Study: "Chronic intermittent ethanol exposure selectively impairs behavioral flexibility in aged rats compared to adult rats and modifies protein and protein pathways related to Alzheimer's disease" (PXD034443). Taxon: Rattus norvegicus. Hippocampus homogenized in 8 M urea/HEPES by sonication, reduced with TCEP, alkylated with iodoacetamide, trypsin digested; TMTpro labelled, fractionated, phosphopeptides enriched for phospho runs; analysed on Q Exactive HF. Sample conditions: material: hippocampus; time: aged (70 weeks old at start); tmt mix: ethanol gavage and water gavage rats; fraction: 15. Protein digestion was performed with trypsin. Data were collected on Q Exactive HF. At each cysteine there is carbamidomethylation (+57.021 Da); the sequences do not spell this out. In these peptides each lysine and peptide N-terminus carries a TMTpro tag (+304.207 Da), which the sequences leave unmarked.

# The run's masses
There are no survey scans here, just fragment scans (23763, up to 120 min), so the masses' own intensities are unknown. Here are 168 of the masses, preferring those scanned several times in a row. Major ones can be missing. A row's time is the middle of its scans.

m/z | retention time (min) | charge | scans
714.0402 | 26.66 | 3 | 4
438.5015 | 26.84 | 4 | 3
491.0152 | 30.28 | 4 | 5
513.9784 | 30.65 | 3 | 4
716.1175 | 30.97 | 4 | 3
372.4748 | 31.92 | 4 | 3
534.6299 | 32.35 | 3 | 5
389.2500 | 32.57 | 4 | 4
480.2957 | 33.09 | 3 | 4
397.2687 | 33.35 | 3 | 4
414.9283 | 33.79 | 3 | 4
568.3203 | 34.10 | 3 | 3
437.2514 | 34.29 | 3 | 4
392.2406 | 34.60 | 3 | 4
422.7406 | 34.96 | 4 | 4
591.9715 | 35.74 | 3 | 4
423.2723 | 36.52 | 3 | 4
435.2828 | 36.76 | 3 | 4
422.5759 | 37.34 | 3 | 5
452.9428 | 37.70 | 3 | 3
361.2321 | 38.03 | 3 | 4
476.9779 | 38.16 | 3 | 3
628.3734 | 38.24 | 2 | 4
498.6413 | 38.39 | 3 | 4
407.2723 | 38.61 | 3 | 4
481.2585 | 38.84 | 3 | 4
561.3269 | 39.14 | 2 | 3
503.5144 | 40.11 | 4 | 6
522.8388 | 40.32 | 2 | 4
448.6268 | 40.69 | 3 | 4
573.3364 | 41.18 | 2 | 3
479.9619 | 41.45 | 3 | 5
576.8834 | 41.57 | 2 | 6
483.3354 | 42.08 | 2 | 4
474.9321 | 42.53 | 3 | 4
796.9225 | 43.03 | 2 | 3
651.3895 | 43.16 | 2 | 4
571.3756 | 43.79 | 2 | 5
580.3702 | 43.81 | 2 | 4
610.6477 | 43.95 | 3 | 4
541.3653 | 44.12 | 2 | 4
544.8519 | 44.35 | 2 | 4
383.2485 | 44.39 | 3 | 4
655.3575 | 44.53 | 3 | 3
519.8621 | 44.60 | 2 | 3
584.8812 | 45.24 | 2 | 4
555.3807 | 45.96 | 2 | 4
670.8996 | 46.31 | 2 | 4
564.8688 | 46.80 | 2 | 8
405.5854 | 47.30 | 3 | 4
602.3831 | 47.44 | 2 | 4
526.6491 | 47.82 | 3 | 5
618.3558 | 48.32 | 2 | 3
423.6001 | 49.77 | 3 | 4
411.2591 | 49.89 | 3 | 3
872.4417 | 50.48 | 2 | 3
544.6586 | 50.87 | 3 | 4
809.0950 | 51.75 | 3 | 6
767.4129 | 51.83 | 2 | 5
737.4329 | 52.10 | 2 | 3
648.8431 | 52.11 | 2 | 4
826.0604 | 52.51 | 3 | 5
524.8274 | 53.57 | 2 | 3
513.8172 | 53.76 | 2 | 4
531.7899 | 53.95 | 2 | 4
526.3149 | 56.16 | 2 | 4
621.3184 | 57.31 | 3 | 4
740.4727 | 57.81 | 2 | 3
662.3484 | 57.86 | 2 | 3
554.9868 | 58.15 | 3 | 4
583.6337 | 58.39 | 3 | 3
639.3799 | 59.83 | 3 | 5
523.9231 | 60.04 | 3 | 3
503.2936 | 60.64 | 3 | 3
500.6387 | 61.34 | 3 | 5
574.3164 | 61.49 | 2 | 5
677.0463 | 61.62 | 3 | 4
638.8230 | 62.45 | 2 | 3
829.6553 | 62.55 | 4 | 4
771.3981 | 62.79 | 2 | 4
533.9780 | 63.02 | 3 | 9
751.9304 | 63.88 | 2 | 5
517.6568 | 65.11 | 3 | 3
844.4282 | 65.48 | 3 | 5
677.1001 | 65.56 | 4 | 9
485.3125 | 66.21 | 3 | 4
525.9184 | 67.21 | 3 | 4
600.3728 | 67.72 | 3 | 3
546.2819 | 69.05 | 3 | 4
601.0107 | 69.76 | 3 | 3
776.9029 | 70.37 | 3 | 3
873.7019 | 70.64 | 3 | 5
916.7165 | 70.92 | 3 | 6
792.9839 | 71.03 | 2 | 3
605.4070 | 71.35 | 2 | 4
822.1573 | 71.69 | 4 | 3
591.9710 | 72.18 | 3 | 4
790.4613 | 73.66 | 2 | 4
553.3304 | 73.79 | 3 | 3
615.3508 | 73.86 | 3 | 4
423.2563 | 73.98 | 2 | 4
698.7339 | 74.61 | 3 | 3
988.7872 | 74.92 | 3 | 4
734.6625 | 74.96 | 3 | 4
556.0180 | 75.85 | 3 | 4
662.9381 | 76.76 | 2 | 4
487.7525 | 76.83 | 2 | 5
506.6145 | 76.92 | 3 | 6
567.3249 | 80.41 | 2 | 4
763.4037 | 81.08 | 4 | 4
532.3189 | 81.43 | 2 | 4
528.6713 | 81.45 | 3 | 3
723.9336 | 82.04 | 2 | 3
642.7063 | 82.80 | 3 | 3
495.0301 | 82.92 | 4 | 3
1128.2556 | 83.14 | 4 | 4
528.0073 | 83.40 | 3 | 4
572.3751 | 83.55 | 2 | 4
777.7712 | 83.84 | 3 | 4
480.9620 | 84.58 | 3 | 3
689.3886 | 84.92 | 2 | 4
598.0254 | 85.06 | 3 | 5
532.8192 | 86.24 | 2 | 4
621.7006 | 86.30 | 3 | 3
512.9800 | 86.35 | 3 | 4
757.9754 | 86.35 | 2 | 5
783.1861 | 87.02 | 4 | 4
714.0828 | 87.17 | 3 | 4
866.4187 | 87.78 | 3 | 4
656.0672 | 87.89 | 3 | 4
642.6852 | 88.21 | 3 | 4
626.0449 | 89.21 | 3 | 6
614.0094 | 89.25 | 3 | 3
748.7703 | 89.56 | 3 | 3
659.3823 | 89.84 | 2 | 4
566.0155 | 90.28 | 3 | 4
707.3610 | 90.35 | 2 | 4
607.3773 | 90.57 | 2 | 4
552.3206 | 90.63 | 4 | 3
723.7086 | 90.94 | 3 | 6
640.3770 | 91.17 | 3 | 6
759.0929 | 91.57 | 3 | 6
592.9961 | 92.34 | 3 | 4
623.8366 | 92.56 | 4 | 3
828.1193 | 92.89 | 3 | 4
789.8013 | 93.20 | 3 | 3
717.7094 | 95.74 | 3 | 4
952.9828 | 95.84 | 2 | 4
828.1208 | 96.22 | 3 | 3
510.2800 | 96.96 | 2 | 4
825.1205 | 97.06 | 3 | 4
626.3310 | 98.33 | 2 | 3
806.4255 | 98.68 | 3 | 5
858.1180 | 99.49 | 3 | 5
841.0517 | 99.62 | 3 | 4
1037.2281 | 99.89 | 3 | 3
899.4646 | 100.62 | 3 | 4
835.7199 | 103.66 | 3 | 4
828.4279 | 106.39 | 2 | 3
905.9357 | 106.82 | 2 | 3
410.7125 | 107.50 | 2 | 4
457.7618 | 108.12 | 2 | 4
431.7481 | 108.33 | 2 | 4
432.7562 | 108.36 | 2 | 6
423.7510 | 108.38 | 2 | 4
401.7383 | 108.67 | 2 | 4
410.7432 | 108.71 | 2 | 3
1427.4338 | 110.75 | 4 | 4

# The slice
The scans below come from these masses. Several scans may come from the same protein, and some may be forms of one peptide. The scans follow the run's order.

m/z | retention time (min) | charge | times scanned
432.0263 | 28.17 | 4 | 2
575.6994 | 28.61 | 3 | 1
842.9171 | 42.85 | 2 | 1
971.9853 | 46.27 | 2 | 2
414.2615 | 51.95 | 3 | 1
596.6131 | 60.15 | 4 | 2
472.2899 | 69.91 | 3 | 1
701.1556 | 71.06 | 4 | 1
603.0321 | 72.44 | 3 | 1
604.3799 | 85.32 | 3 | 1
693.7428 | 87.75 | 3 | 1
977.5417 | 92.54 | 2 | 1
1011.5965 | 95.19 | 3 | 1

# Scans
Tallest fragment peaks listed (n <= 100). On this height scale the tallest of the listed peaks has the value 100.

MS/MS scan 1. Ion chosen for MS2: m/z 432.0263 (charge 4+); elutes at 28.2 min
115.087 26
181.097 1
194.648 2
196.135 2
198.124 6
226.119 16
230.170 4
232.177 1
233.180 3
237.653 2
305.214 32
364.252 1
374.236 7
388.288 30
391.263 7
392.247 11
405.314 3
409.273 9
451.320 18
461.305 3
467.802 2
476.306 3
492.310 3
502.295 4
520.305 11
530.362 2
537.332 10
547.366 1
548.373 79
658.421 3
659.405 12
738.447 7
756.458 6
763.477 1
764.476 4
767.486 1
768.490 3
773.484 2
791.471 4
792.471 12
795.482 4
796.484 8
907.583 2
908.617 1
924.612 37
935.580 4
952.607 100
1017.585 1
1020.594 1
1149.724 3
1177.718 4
Sequence: SQKPQPK
Confidence: confident, 99%
Also possible: none
What each peak is:
mz,ion
198.124,int(PQ-28)
226.119,int(PQ)
305.214,tag ion
364.252,a1
392.247,b1
451.320,y1
467.802,b3-18(2+)
492.310,a2
502.295,b2-18
520.305,b2
530.362,y2-18
548.373,y2
658.421,y3-18
659.405,y3-17
756.458,y4-17
773.484,y4
924.612,a3
935.580,b3-17
952.607,b3
1149.724,a5
1177.718,b5

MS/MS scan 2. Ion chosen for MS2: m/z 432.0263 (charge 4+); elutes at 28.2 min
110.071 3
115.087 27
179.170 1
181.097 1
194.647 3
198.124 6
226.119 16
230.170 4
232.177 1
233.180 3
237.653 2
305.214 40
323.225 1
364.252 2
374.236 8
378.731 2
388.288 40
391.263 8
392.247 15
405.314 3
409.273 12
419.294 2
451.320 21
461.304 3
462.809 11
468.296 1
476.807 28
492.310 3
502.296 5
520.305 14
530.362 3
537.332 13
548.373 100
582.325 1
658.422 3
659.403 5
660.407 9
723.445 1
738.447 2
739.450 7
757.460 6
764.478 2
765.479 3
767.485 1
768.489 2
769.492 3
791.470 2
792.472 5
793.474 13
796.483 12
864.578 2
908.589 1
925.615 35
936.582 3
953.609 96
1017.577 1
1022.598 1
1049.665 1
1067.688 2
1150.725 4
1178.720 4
Same precursor as scan 1 and at about the same time. Recurring here: scan 1's b1, b2, y1 and y2.
Sequence: SQKPQPK
Confidence: confident, 99%
Also possible: none
What each peak is:
mz,ion
305.214,tag ion
364.252,a1
378.731,y4-17(2+)
392.247,b1
451.320,y1
468.296,b3-17(2+)
476.807,b3(2+)
492.310,a2
502.296,b2-18
520.305,b2
530.362,y2-18
548.373,y2
658.422,y3-18
659.403,y3-17
1049.665,b4

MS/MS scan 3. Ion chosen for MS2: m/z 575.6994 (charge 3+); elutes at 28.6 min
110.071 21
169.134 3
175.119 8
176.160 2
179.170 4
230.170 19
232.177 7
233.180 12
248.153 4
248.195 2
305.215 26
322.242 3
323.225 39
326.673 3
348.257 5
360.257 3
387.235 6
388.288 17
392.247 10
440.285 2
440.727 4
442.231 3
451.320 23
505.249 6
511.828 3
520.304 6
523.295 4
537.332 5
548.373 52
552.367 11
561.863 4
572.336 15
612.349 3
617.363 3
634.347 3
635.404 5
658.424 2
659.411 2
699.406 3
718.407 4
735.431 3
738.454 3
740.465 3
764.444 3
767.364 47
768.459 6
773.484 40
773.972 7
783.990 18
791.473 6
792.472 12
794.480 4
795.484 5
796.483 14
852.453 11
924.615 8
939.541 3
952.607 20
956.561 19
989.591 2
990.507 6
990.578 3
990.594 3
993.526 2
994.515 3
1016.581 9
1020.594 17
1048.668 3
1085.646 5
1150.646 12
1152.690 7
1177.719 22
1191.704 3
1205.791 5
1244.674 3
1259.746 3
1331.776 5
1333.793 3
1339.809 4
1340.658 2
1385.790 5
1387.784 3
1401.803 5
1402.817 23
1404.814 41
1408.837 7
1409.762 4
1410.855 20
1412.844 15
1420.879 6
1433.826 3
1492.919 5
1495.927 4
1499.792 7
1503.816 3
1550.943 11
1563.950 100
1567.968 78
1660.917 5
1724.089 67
The same neutral mass as scan 1, at another charge and at about the same time. Recurring here: scan 1's b1, b2, b3, b5, y1, y2 and y4.
Sequence: SQKPQPK
Confidence: fairly confident, 95%
Also possible: none
What each peak is:
mz,ion
305.215,tag ion
392.247,b1
451.320,y1
520.304,b2
548.373,y2
658.424,y3-18
659.411,y3-17
773.484,y4
924.615,a3
952.607,b3
1177.719,b5
1205.791,y5

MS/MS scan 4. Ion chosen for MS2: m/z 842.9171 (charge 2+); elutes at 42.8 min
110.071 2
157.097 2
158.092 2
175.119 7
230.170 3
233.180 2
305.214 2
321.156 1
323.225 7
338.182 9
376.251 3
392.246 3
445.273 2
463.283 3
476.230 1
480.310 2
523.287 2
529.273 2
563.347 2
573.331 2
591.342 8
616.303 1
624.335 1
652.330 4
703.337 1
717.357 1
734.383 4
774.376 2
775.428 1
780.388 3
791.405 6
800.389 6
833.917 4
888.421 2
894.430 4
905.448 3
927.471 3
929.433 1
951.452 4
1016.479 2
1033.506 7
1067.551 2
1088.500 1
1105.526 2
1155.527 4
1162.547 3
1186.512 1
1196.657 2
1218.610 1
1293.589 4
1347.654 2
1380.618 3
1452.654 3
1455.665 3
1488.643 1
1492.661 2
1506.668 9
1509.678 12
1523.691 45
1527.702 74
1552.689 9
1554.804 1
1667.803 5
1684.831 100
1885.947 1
Sequence: SMEQNGPGLEYR
Confidence: confident, 99%
Also possible: none
What each peak is:
mz,ion
158.092,y1-17
175.119,y1
305.214,tag ion
321.156,y2-17
338.182,y2
392.246,b1
523.287,b2
624.335,a3
652.330,b3
717.357,y6-17
734.383,y6
774.376,y7-17
780.388,b4
791.405,y7
833.917,precursor-18(2+)
888.421,y8-17
894.430,b5
905.448,y8
951.452,b6
1016.479,y9-17
1033.506,y9
1088.500,b8-17
1105.526,b8
1162.547,y10
1218.610,b9
1293.589,y11
1347.654,b10
1684.831,precursor

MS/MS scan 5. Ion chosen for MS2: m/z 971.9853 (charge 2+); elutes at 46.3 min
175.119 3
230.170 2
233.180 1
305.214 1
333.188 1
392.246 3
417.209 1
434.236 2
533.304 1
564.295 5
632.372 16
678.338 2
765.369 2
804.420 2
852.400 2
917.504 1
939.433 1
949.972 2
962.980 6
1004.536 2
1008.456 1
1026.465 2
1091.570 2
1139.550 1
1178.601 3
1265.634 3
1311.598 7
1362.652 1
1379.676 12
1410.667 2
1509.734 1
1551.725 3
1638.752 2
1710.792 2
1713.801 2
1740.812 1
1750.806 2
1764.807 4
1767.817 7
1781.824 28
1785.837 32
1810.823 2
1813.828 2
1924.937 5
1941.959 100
Sequence: SGDNSSSSLGDVVTGTR
Confidence: confident, 99%
Also possible: none
What each peak is:
mz,ion
175.119,y1
305.214,tag ion
333.188,y3
392.246,b1
417.209,y4-17
434.236,y4
533.304,y5
564.295,b3
632.372,y6
678.338,b4
765.369,b5
804.420,y8
852.400,b6
917.504,y9
939.433,b7
962.980,precursor-18(2+)
1004.536,y10
1008.456,b8-18
1026.465,b8
1091.570,y11
1139.550,b9
1178.601,y12
1265.634,y13
1311.598,b11
1362.652,y14-17
1379.676,y14
1410.667,b12
1509.734,b13
1551.725,y16

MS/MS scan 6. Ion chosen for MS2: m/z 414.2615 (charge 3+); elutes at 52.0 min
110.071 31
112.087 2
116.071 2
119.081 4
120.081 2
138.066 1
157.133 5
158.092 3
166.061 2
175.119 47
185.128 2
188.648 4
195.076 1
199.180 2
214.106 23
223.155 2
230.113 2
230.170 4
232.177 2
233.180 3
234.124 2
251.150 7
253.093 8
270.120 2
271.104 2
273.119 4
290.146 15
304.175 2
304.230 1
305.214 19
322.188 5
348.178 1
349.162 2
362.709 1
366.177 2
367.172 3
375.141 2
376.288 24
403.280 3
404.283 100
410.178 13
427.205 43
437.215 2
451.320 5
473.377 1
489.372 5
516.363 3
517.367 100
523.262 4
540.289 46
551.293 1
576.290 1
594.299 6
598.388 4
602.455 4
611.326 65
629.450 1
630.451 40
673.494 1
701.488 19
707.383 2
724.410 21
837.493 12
Sequence: VLLALHDR
Confidence: confident, 99%
Also possible: none
What each peak is:
mz,ion
110.071,immonium H
112.087,immonium R-17
157.133,int(LA-28)
158.092,y1-17
175.119,y1
185.128,int(LA)
214.106,y3(2+)
223.155,int(LH-28)
251.150,int(LH)
253.093,int(HD)
273.119,y2-17
290.146,y2
305.214,tag ion
322.188,int(ALH)
362.709,y6(2+)
366.177,int(LHD)
376.288,a1
404.283,b1
410.178,y3-17
427.205,y3
437.215,int(ALHD)
489.372,a2
517.367,b2
523.262,y4-17
540.289,y4
594.299,y5-17
602.455,a3
611.326,y5
630.451,b3
673.494,a4
701.488,b4
707.383,y6-17
724.410,y6
837.493,y7

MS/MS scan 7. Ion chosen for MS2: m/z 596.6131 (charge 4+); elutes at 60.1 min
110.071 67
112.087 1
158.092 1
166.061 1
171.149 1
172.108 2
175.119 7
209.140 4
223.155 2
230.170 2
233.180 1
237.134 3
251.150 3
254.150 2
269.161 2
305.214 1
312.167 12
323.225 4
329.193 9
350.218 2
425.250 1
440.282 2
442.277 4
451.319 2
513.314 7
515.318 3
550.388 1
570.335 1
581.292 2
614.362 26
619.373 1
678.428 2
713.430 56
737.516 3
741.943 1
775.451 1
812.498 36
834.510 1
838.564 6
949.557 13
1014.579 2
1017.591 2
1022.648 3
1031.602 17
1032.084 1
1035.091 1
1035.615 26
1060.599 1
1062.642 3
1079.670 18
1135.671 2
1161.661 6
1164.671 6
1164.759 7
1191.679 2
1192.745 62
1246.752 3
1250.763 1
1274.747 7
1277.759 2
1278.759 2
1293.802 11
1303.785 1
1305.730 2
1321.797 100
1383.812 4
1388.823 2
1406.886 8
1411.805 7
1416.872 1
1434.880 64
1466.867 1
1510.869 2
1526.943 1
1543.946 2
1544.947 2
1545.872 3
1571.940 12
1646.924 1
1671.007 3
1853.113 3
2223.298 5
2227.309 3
Sequence: KTPSGLELHVVTALPGR
Confidence: confident, 99%
Also possible: none
What each peak is:
mz,ion
110.071,immonium H
112.087,immonium R-17
158.092,y1-17
175.119,y1
209.140,int(HV-28)
223.155,int(LH-28)
237.134,int(HV)
251.150,int(LH)
305.214,tag ion
312.167,y3-17
329.193,y3
350.218,int(LHV)
425.250,y4-17
442.277,y4
513.314,y5
614.362,y6
713.430,y7
737.516,b1
812.498,y8
838.564,b2
949.557,y9
1022.648,b4
1062.642,y10
1079.670,b5
1164.759,a6
1191.679,y11
1192.745,b6
1293.802,a7
1303.785,b7-18
1321.797,b7
1406.886,a8
1416.872,b8-18
1434.880,b8
1543.946,a9
1544.947,a9 iso1
1545.872,y15
1571.940,b9
1646.924,y16
1671.007,b10
1853.113,b12-18

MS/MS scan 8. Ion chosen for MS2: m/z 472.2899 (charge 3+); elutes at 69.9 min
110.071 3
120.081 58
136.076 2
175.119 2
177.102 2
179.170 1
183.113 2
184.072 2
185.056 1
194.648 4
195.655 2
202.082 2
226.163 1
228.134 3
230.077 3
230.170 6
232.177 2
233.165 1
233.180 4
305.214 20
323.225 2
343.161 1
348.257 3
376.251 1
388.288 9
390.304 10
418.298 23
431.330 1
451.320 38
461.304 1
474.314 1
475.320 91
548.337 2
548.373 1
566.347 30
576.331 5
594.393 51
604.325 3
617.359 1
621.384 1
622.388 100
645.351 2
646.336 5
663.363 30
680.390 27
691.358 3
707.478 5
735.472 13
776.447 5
Sequence: IGFLNDK
Confidence: confident, 99%
Also possible: none
What each peak is:
mz,ion
120.081,immonium F
202.082,int(ND-28)
226.163,y1(2+)
228.134,int(LN)
230.077,int(ND)
305.214,tag ion
343.161,int(LND)
390.304,a1
418.298,b1
451.320,y1
475.320,b2
548.337,y2-18
566.347,y2
594.393,a3
622.388,b3
663.363,y3-17
680.390,y3
707.478,a4
735.472,b4
776.447,y4-17

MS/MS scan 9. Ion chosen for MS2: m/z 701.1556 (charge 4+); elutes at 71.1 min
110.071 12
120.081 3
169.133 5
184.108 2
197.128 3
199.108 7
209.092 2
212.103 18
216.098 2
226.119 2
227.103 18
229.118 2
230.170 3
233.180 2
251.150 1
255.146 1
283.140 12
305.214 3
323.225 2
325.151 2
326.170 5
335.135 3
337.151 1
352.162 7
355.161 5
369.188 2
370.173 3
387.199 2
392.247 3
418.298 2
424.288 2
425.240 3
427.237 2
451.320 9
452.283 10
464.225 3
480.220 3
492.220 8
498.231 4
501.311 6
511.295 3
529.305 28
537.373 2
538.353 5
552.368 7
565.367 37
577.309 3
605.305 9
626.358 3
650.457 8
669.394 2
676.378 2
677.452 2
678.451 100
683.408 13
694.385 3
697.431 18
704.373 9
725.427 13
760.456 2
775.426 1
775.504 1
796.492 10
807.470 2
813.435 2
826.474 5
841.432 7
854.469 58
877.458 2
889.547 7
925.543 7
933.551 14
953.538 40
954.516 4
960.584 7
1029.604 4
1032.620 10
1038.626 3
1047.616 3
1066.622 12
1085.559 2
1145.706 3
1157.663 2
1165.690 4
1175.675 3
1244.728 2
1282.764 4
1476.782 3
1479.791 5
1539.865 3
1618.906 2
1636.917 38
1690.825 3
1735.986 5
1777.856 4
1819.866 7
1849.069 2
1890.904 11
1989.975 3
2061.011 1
Sequence: SHPVEVLVPGAEHIVHLMTK
Confidence: confident, 99%
Also possible: none
What each peak is:
mz,ion
110.071,immonium H
226.119,int(PGA)
305.214,tag ion
326.170,int(PVE)
355.161,int(PGAE)
392.247,b1
425.240,int(PVEV)
451.320,y1
492.220,int(PGAEH)
501.311,a2
511.295,b2-18
529.305,b2
552.368,y2
605.305,int(PGAEHI)
626.358,b3
683.408,y3
697.431,a4
725.427,b4
796.492,y4
826.474,a5
854.469,b5
925.543,a6
933.551,y5
953.538,b6
1032.620,y6
1038.626,a7
1066.622,b7
1145.706,y7
1165.690,b8
1244.728,b9-18
1282.764,y8
1539.865,y11
1618.906,y12-18
1636.917,y12
1735.986,y13
1849.069,y14

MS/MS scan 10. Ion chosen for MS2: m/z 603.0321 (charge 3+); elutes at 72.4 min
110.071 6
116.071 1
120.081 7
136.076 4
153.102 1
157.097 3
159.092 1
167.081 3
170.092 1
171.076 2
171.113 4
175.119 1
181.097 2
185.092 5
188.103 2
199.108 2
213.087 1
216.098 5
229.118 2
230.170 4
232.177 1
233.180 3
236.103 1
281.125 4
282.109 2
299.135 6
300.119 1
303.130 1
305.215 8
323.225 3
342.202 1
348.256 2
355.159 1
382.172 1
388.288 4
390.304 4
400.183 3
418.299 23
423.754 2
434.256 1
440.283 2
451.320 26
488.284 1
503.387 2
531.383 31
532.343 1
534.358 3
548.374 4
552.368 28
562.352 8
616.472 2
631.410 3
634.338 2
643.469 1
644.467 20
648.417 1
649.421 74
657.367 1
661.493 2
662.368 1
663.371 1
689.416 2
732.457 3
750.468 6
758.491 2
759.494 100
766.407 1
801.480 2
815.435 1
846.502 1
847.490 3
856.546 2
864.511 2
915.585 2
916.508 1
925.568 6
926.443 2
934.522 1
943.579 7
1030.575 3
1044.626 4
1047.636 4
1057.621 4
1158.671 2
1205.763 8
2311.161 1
Sequence: LLLDPSNTPTK
Confidence: confident, 99%
Also possible: none
What each peak is:
mz,ion
157.097,int(PS-28)
167.081,int(PS-18)
171.113,int(TP-28)
181.097,int(TP-18)
185.092,int(PS)
188.103,int(NT-28)
199.108,int(TP)
213.087,int(DP)
216.098,int(NT)
229.118,int(LD)
281.125,int(PSN-18)
282.109,int(DPS-18)
299.135,int(PSN)
300.119,int(DPS)
303.130,int(SNT)
305.215,tag ion
342.202,int(LLD)
390.304,a1
400.183,int(PSNT)
418.299,b1
423.754,y5-18(2+)
451.320,y1
503.387,a2
531.383,b2
534.358,y2-18
552.368,y2
616.472,a3
631.410,y3-18
644.467,b3
649.421,y3
732.457,y4-18
750.468,y4
759.494,b4
846.502,y5-18
847.490,y5-17
856.546,b5
864.511,y5
915.585,a6
925.568,b6-18
934.522,y6-17
943.579,b6
1057.621,b7
1158.671,b8

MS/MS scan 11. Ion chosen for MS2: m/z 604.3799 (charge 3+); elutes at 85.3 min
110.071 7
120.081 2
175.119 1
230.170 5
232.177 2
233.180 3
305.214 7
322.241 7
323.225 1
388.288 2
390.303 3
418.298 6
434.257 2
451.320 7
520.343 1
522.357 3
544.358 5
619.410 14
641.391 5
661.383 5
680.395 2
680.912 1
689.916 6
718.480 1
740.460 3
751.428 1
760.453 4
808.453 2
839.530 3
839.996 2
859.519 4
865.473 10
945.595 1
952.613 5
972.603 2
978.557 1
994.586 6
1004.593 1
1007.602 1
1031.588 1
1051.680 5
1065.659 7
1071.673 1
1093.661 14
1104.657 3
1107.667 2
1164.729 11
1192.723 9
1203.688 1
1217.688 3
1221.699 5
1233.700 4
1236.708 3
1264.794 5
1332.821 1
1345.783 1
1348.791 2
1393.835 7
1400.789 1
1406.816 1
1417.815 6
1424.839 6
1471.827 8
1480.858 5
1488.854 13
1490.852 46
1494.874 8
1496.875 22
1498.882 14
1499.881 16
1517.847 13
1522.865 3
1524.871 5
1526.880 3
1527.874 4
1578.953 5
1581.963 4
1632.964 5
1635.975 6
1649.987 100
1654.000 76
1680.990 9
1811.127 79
Sequence: no reliable match

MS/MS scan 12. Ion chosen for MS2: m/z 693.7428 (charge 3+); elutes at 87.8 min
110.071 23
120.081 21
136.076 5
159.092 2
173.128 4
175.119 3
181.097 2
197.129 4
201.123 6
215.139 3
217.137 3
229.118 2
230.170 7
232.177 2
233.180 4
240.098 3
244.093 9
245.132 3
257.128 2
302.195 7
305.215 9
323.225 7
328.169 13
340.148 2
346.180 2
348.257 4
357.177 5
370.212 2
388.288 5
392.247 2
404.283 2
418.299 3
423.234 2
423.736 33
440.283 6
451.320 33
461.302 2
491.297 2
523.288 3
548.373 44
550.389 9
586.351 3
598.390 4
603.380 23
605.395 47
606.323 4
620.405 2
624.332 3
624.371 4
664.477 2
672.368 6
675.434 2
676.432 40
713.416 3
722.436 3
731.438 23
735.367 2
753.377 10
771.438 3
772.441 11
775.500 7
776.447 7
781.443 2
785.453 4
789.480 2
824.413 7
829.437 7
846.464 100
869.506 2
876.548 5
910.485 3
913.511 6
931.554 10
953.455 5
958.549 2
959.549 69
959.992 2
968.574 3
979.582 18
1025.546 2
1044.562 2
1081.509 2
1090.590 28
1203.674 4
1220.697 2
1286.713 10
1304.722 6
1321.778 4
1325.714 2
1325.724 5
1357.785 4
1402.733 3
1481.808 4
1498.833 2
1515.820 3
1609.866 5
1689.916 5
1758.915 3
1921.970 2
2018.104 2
Sequence: GQLQDIMLTVAGPK
Confidence: confident, 99%
Also possible: none
What each peak is:
mz,ion
173.128,int(TV-28)
197.129,int(LT-18)
201.123,int(TV)
215.139,int(LT)
217.137,int(IM-28)
229.118,int(DI)
244.093,int(QD)
245.132,int(IM)
305.215,tag ion
328.169,int(MLT-18)
346.180,int(MLT)
357.177,int(LQD)
451.320,y1
548.373,y2
586.351,b3-17
603.380,b3
605.395,y3
676.432,y4
731.438,b4
775.500,y5
829.437,b5-17
846.464,b5
876.548,y6
931.554,a6
959.549,b6
1090.590,b7
1203.674,b8
1286.713,b9-18
1304.722,b9

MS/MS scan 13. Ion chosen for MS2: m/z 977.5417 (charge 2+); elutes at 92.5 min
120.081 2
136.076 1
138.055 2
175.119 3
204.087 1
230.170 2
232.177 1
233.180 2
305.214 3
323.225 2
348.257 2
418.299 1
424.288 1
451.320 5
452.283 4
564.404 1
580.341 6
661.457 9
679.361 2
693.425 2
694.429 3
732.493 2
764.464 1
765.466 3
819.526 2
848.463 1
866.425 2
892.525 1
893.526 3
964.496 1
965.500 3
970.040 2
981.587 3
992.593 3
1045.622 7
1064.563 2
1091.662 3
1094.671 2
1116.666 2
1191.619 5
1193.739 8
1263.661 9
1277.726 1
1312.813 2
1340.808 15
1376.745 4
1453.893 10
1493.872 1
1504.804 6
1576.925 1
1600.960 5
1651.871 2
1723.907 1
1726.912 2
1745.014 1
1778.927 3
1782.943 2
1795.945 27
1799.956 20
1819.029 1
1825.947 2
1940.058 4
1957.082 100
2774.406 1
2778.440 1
Sequence: FQIAQVVGESTAMLR
Confidence: fairly confident, 90%
Also possible: none
What each peak is:
mz,ion
120.081,immonium F
175.119,y1
305.214,tag ion
424.288,a1
452.283,b1
580.341,b2
679.361,y13-17(2+)
693.425,b3
764.464,b4
892.525,b5

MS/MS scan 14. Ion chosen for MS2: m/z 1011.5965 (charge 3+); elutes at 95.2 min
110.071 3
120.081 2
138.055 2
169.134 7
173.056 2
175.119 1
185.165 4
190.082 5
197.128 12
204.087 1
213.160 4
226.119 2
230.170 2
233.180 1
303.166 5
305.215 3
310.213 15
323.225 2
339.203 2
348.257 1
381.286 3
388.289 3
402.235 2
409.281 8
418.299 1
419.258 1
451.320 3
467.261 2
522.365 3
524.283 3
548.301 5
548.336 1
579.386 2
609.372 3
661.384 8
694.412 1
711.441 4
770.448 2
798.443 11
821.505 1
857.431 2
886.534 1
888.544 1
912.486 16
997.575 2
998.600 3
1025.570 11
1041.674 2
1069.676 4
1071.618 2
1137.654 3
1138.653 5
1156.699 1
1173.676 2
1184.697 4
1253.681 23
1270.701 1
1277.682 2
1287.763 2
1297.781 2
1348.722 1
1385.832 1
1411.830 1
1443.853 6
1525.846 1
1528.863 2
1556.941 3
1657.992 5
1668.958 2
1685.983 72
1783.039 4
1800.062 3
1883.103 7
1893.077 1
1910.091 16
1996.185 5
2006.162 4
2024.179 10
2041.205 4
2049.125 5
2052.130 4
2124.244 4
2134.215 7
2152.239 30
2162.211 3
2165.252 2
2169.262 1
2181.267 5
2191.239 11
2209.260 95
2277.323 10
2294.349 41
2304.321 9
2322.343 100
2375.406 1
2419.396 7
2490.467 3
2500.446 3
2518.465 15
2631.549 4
Sequence: NELHNLLDKPQLQGIPVLVLGN
Confidence: confident, 99%
Also possible: none
What each peak is:
mz,ion
110.071,immonium H
169.134,int(PV-28)
173.056,y2-17
185.165,int(VL-28)
190.082,y2
197.128,int(PV)
213.160,int(VL)
226.119,int(PQ)
303.166,y3
305.215,tag ion
310.213,int(IPV)
339.203,int(PQL)
402.235,y4
409.281,int(PVLV)
419.258,b1
467.261,int(PQLQ)
522.365,int(PVLVL)
524.283,int(PQLQG)
548.301,b2
548.336,int(DK)
579.386,int(PVLVLG)
661.384,b3
694.412,y7-17
711.441,y7
770.448,a4
798.443,b4
912.486,b5
997.575,a6
1025.570,b6
1138.653,b7
1253.681,b8
1657.992,a9
1668.958,b9-17
1685.983,b9
1783.039,b10
1893.077,b11-18
1996.185,a12
2006.162,b12-18
2024.179,b12
2124.244,a13
2134.215,b13-18
2152.239,b13
2181.267,a14
2191.239,b14-18
2209.260,b14
2294.349,a15
2304.321,b15-18
2322.343,b15
2419.396,b16
2490.467,a17
2500.446,b17-18
2518.465,b17
2631.549,b18

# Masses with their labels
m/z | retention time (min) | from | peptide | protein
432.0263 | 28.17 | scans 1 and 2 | SQKPQPK | Gpr158
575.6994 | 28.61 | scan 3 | SQKPQPK | Gpr158
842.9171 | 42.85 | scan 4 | SMEQNGPGLEYR | Chl1
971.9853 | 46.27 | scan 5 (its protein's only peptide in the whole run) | SGDNSSSSLGDVVTGTR | Cacnb1 (rests on one peptide)
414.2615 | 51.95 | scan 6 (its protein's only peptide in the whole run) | VLLALHDR | Ash2l (rests on one peptide)
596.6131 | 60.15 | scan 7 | KTPSGLELHVVTALPGR | Gsr
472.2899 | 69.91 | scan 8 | IGFLNDK | Nt5c3b
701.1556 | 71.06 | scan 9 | SHPVEVLVPGAEHIVHLMTK | Chl1
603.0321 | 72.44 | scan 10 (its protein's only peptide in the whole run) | LLLDPSNTPTK | Lamtor1 (rests on one peptide)
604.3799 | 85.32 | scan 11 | unknown | -
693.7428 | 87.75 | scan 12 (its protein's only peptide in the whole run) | GQLQDIMLTVAGPK | Cwf19l2 (rests on one peptide)
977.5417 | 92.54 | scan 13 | FQIAQVVGESTAMLR | Nt5c3b
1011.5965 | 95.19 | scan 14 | NELHNLLDKPQLQGIPVLVLGN | Arl8a

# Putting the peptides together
- Scans 4 and 9: 2 peptides of Neural cell adhesion molecule L1-like protein (Chl1, M0RC17). These scans cover residues 752-763 and 1047-1066 of its 1224 residues.
- Scans 8 and 13: 2 peptides of 7-methylguanosine phosphate-specific 5'-nucleotidase (Nt5c3b, Q6AYP7). These scans cover residues 121-135 and 250-256 of its 300 residues.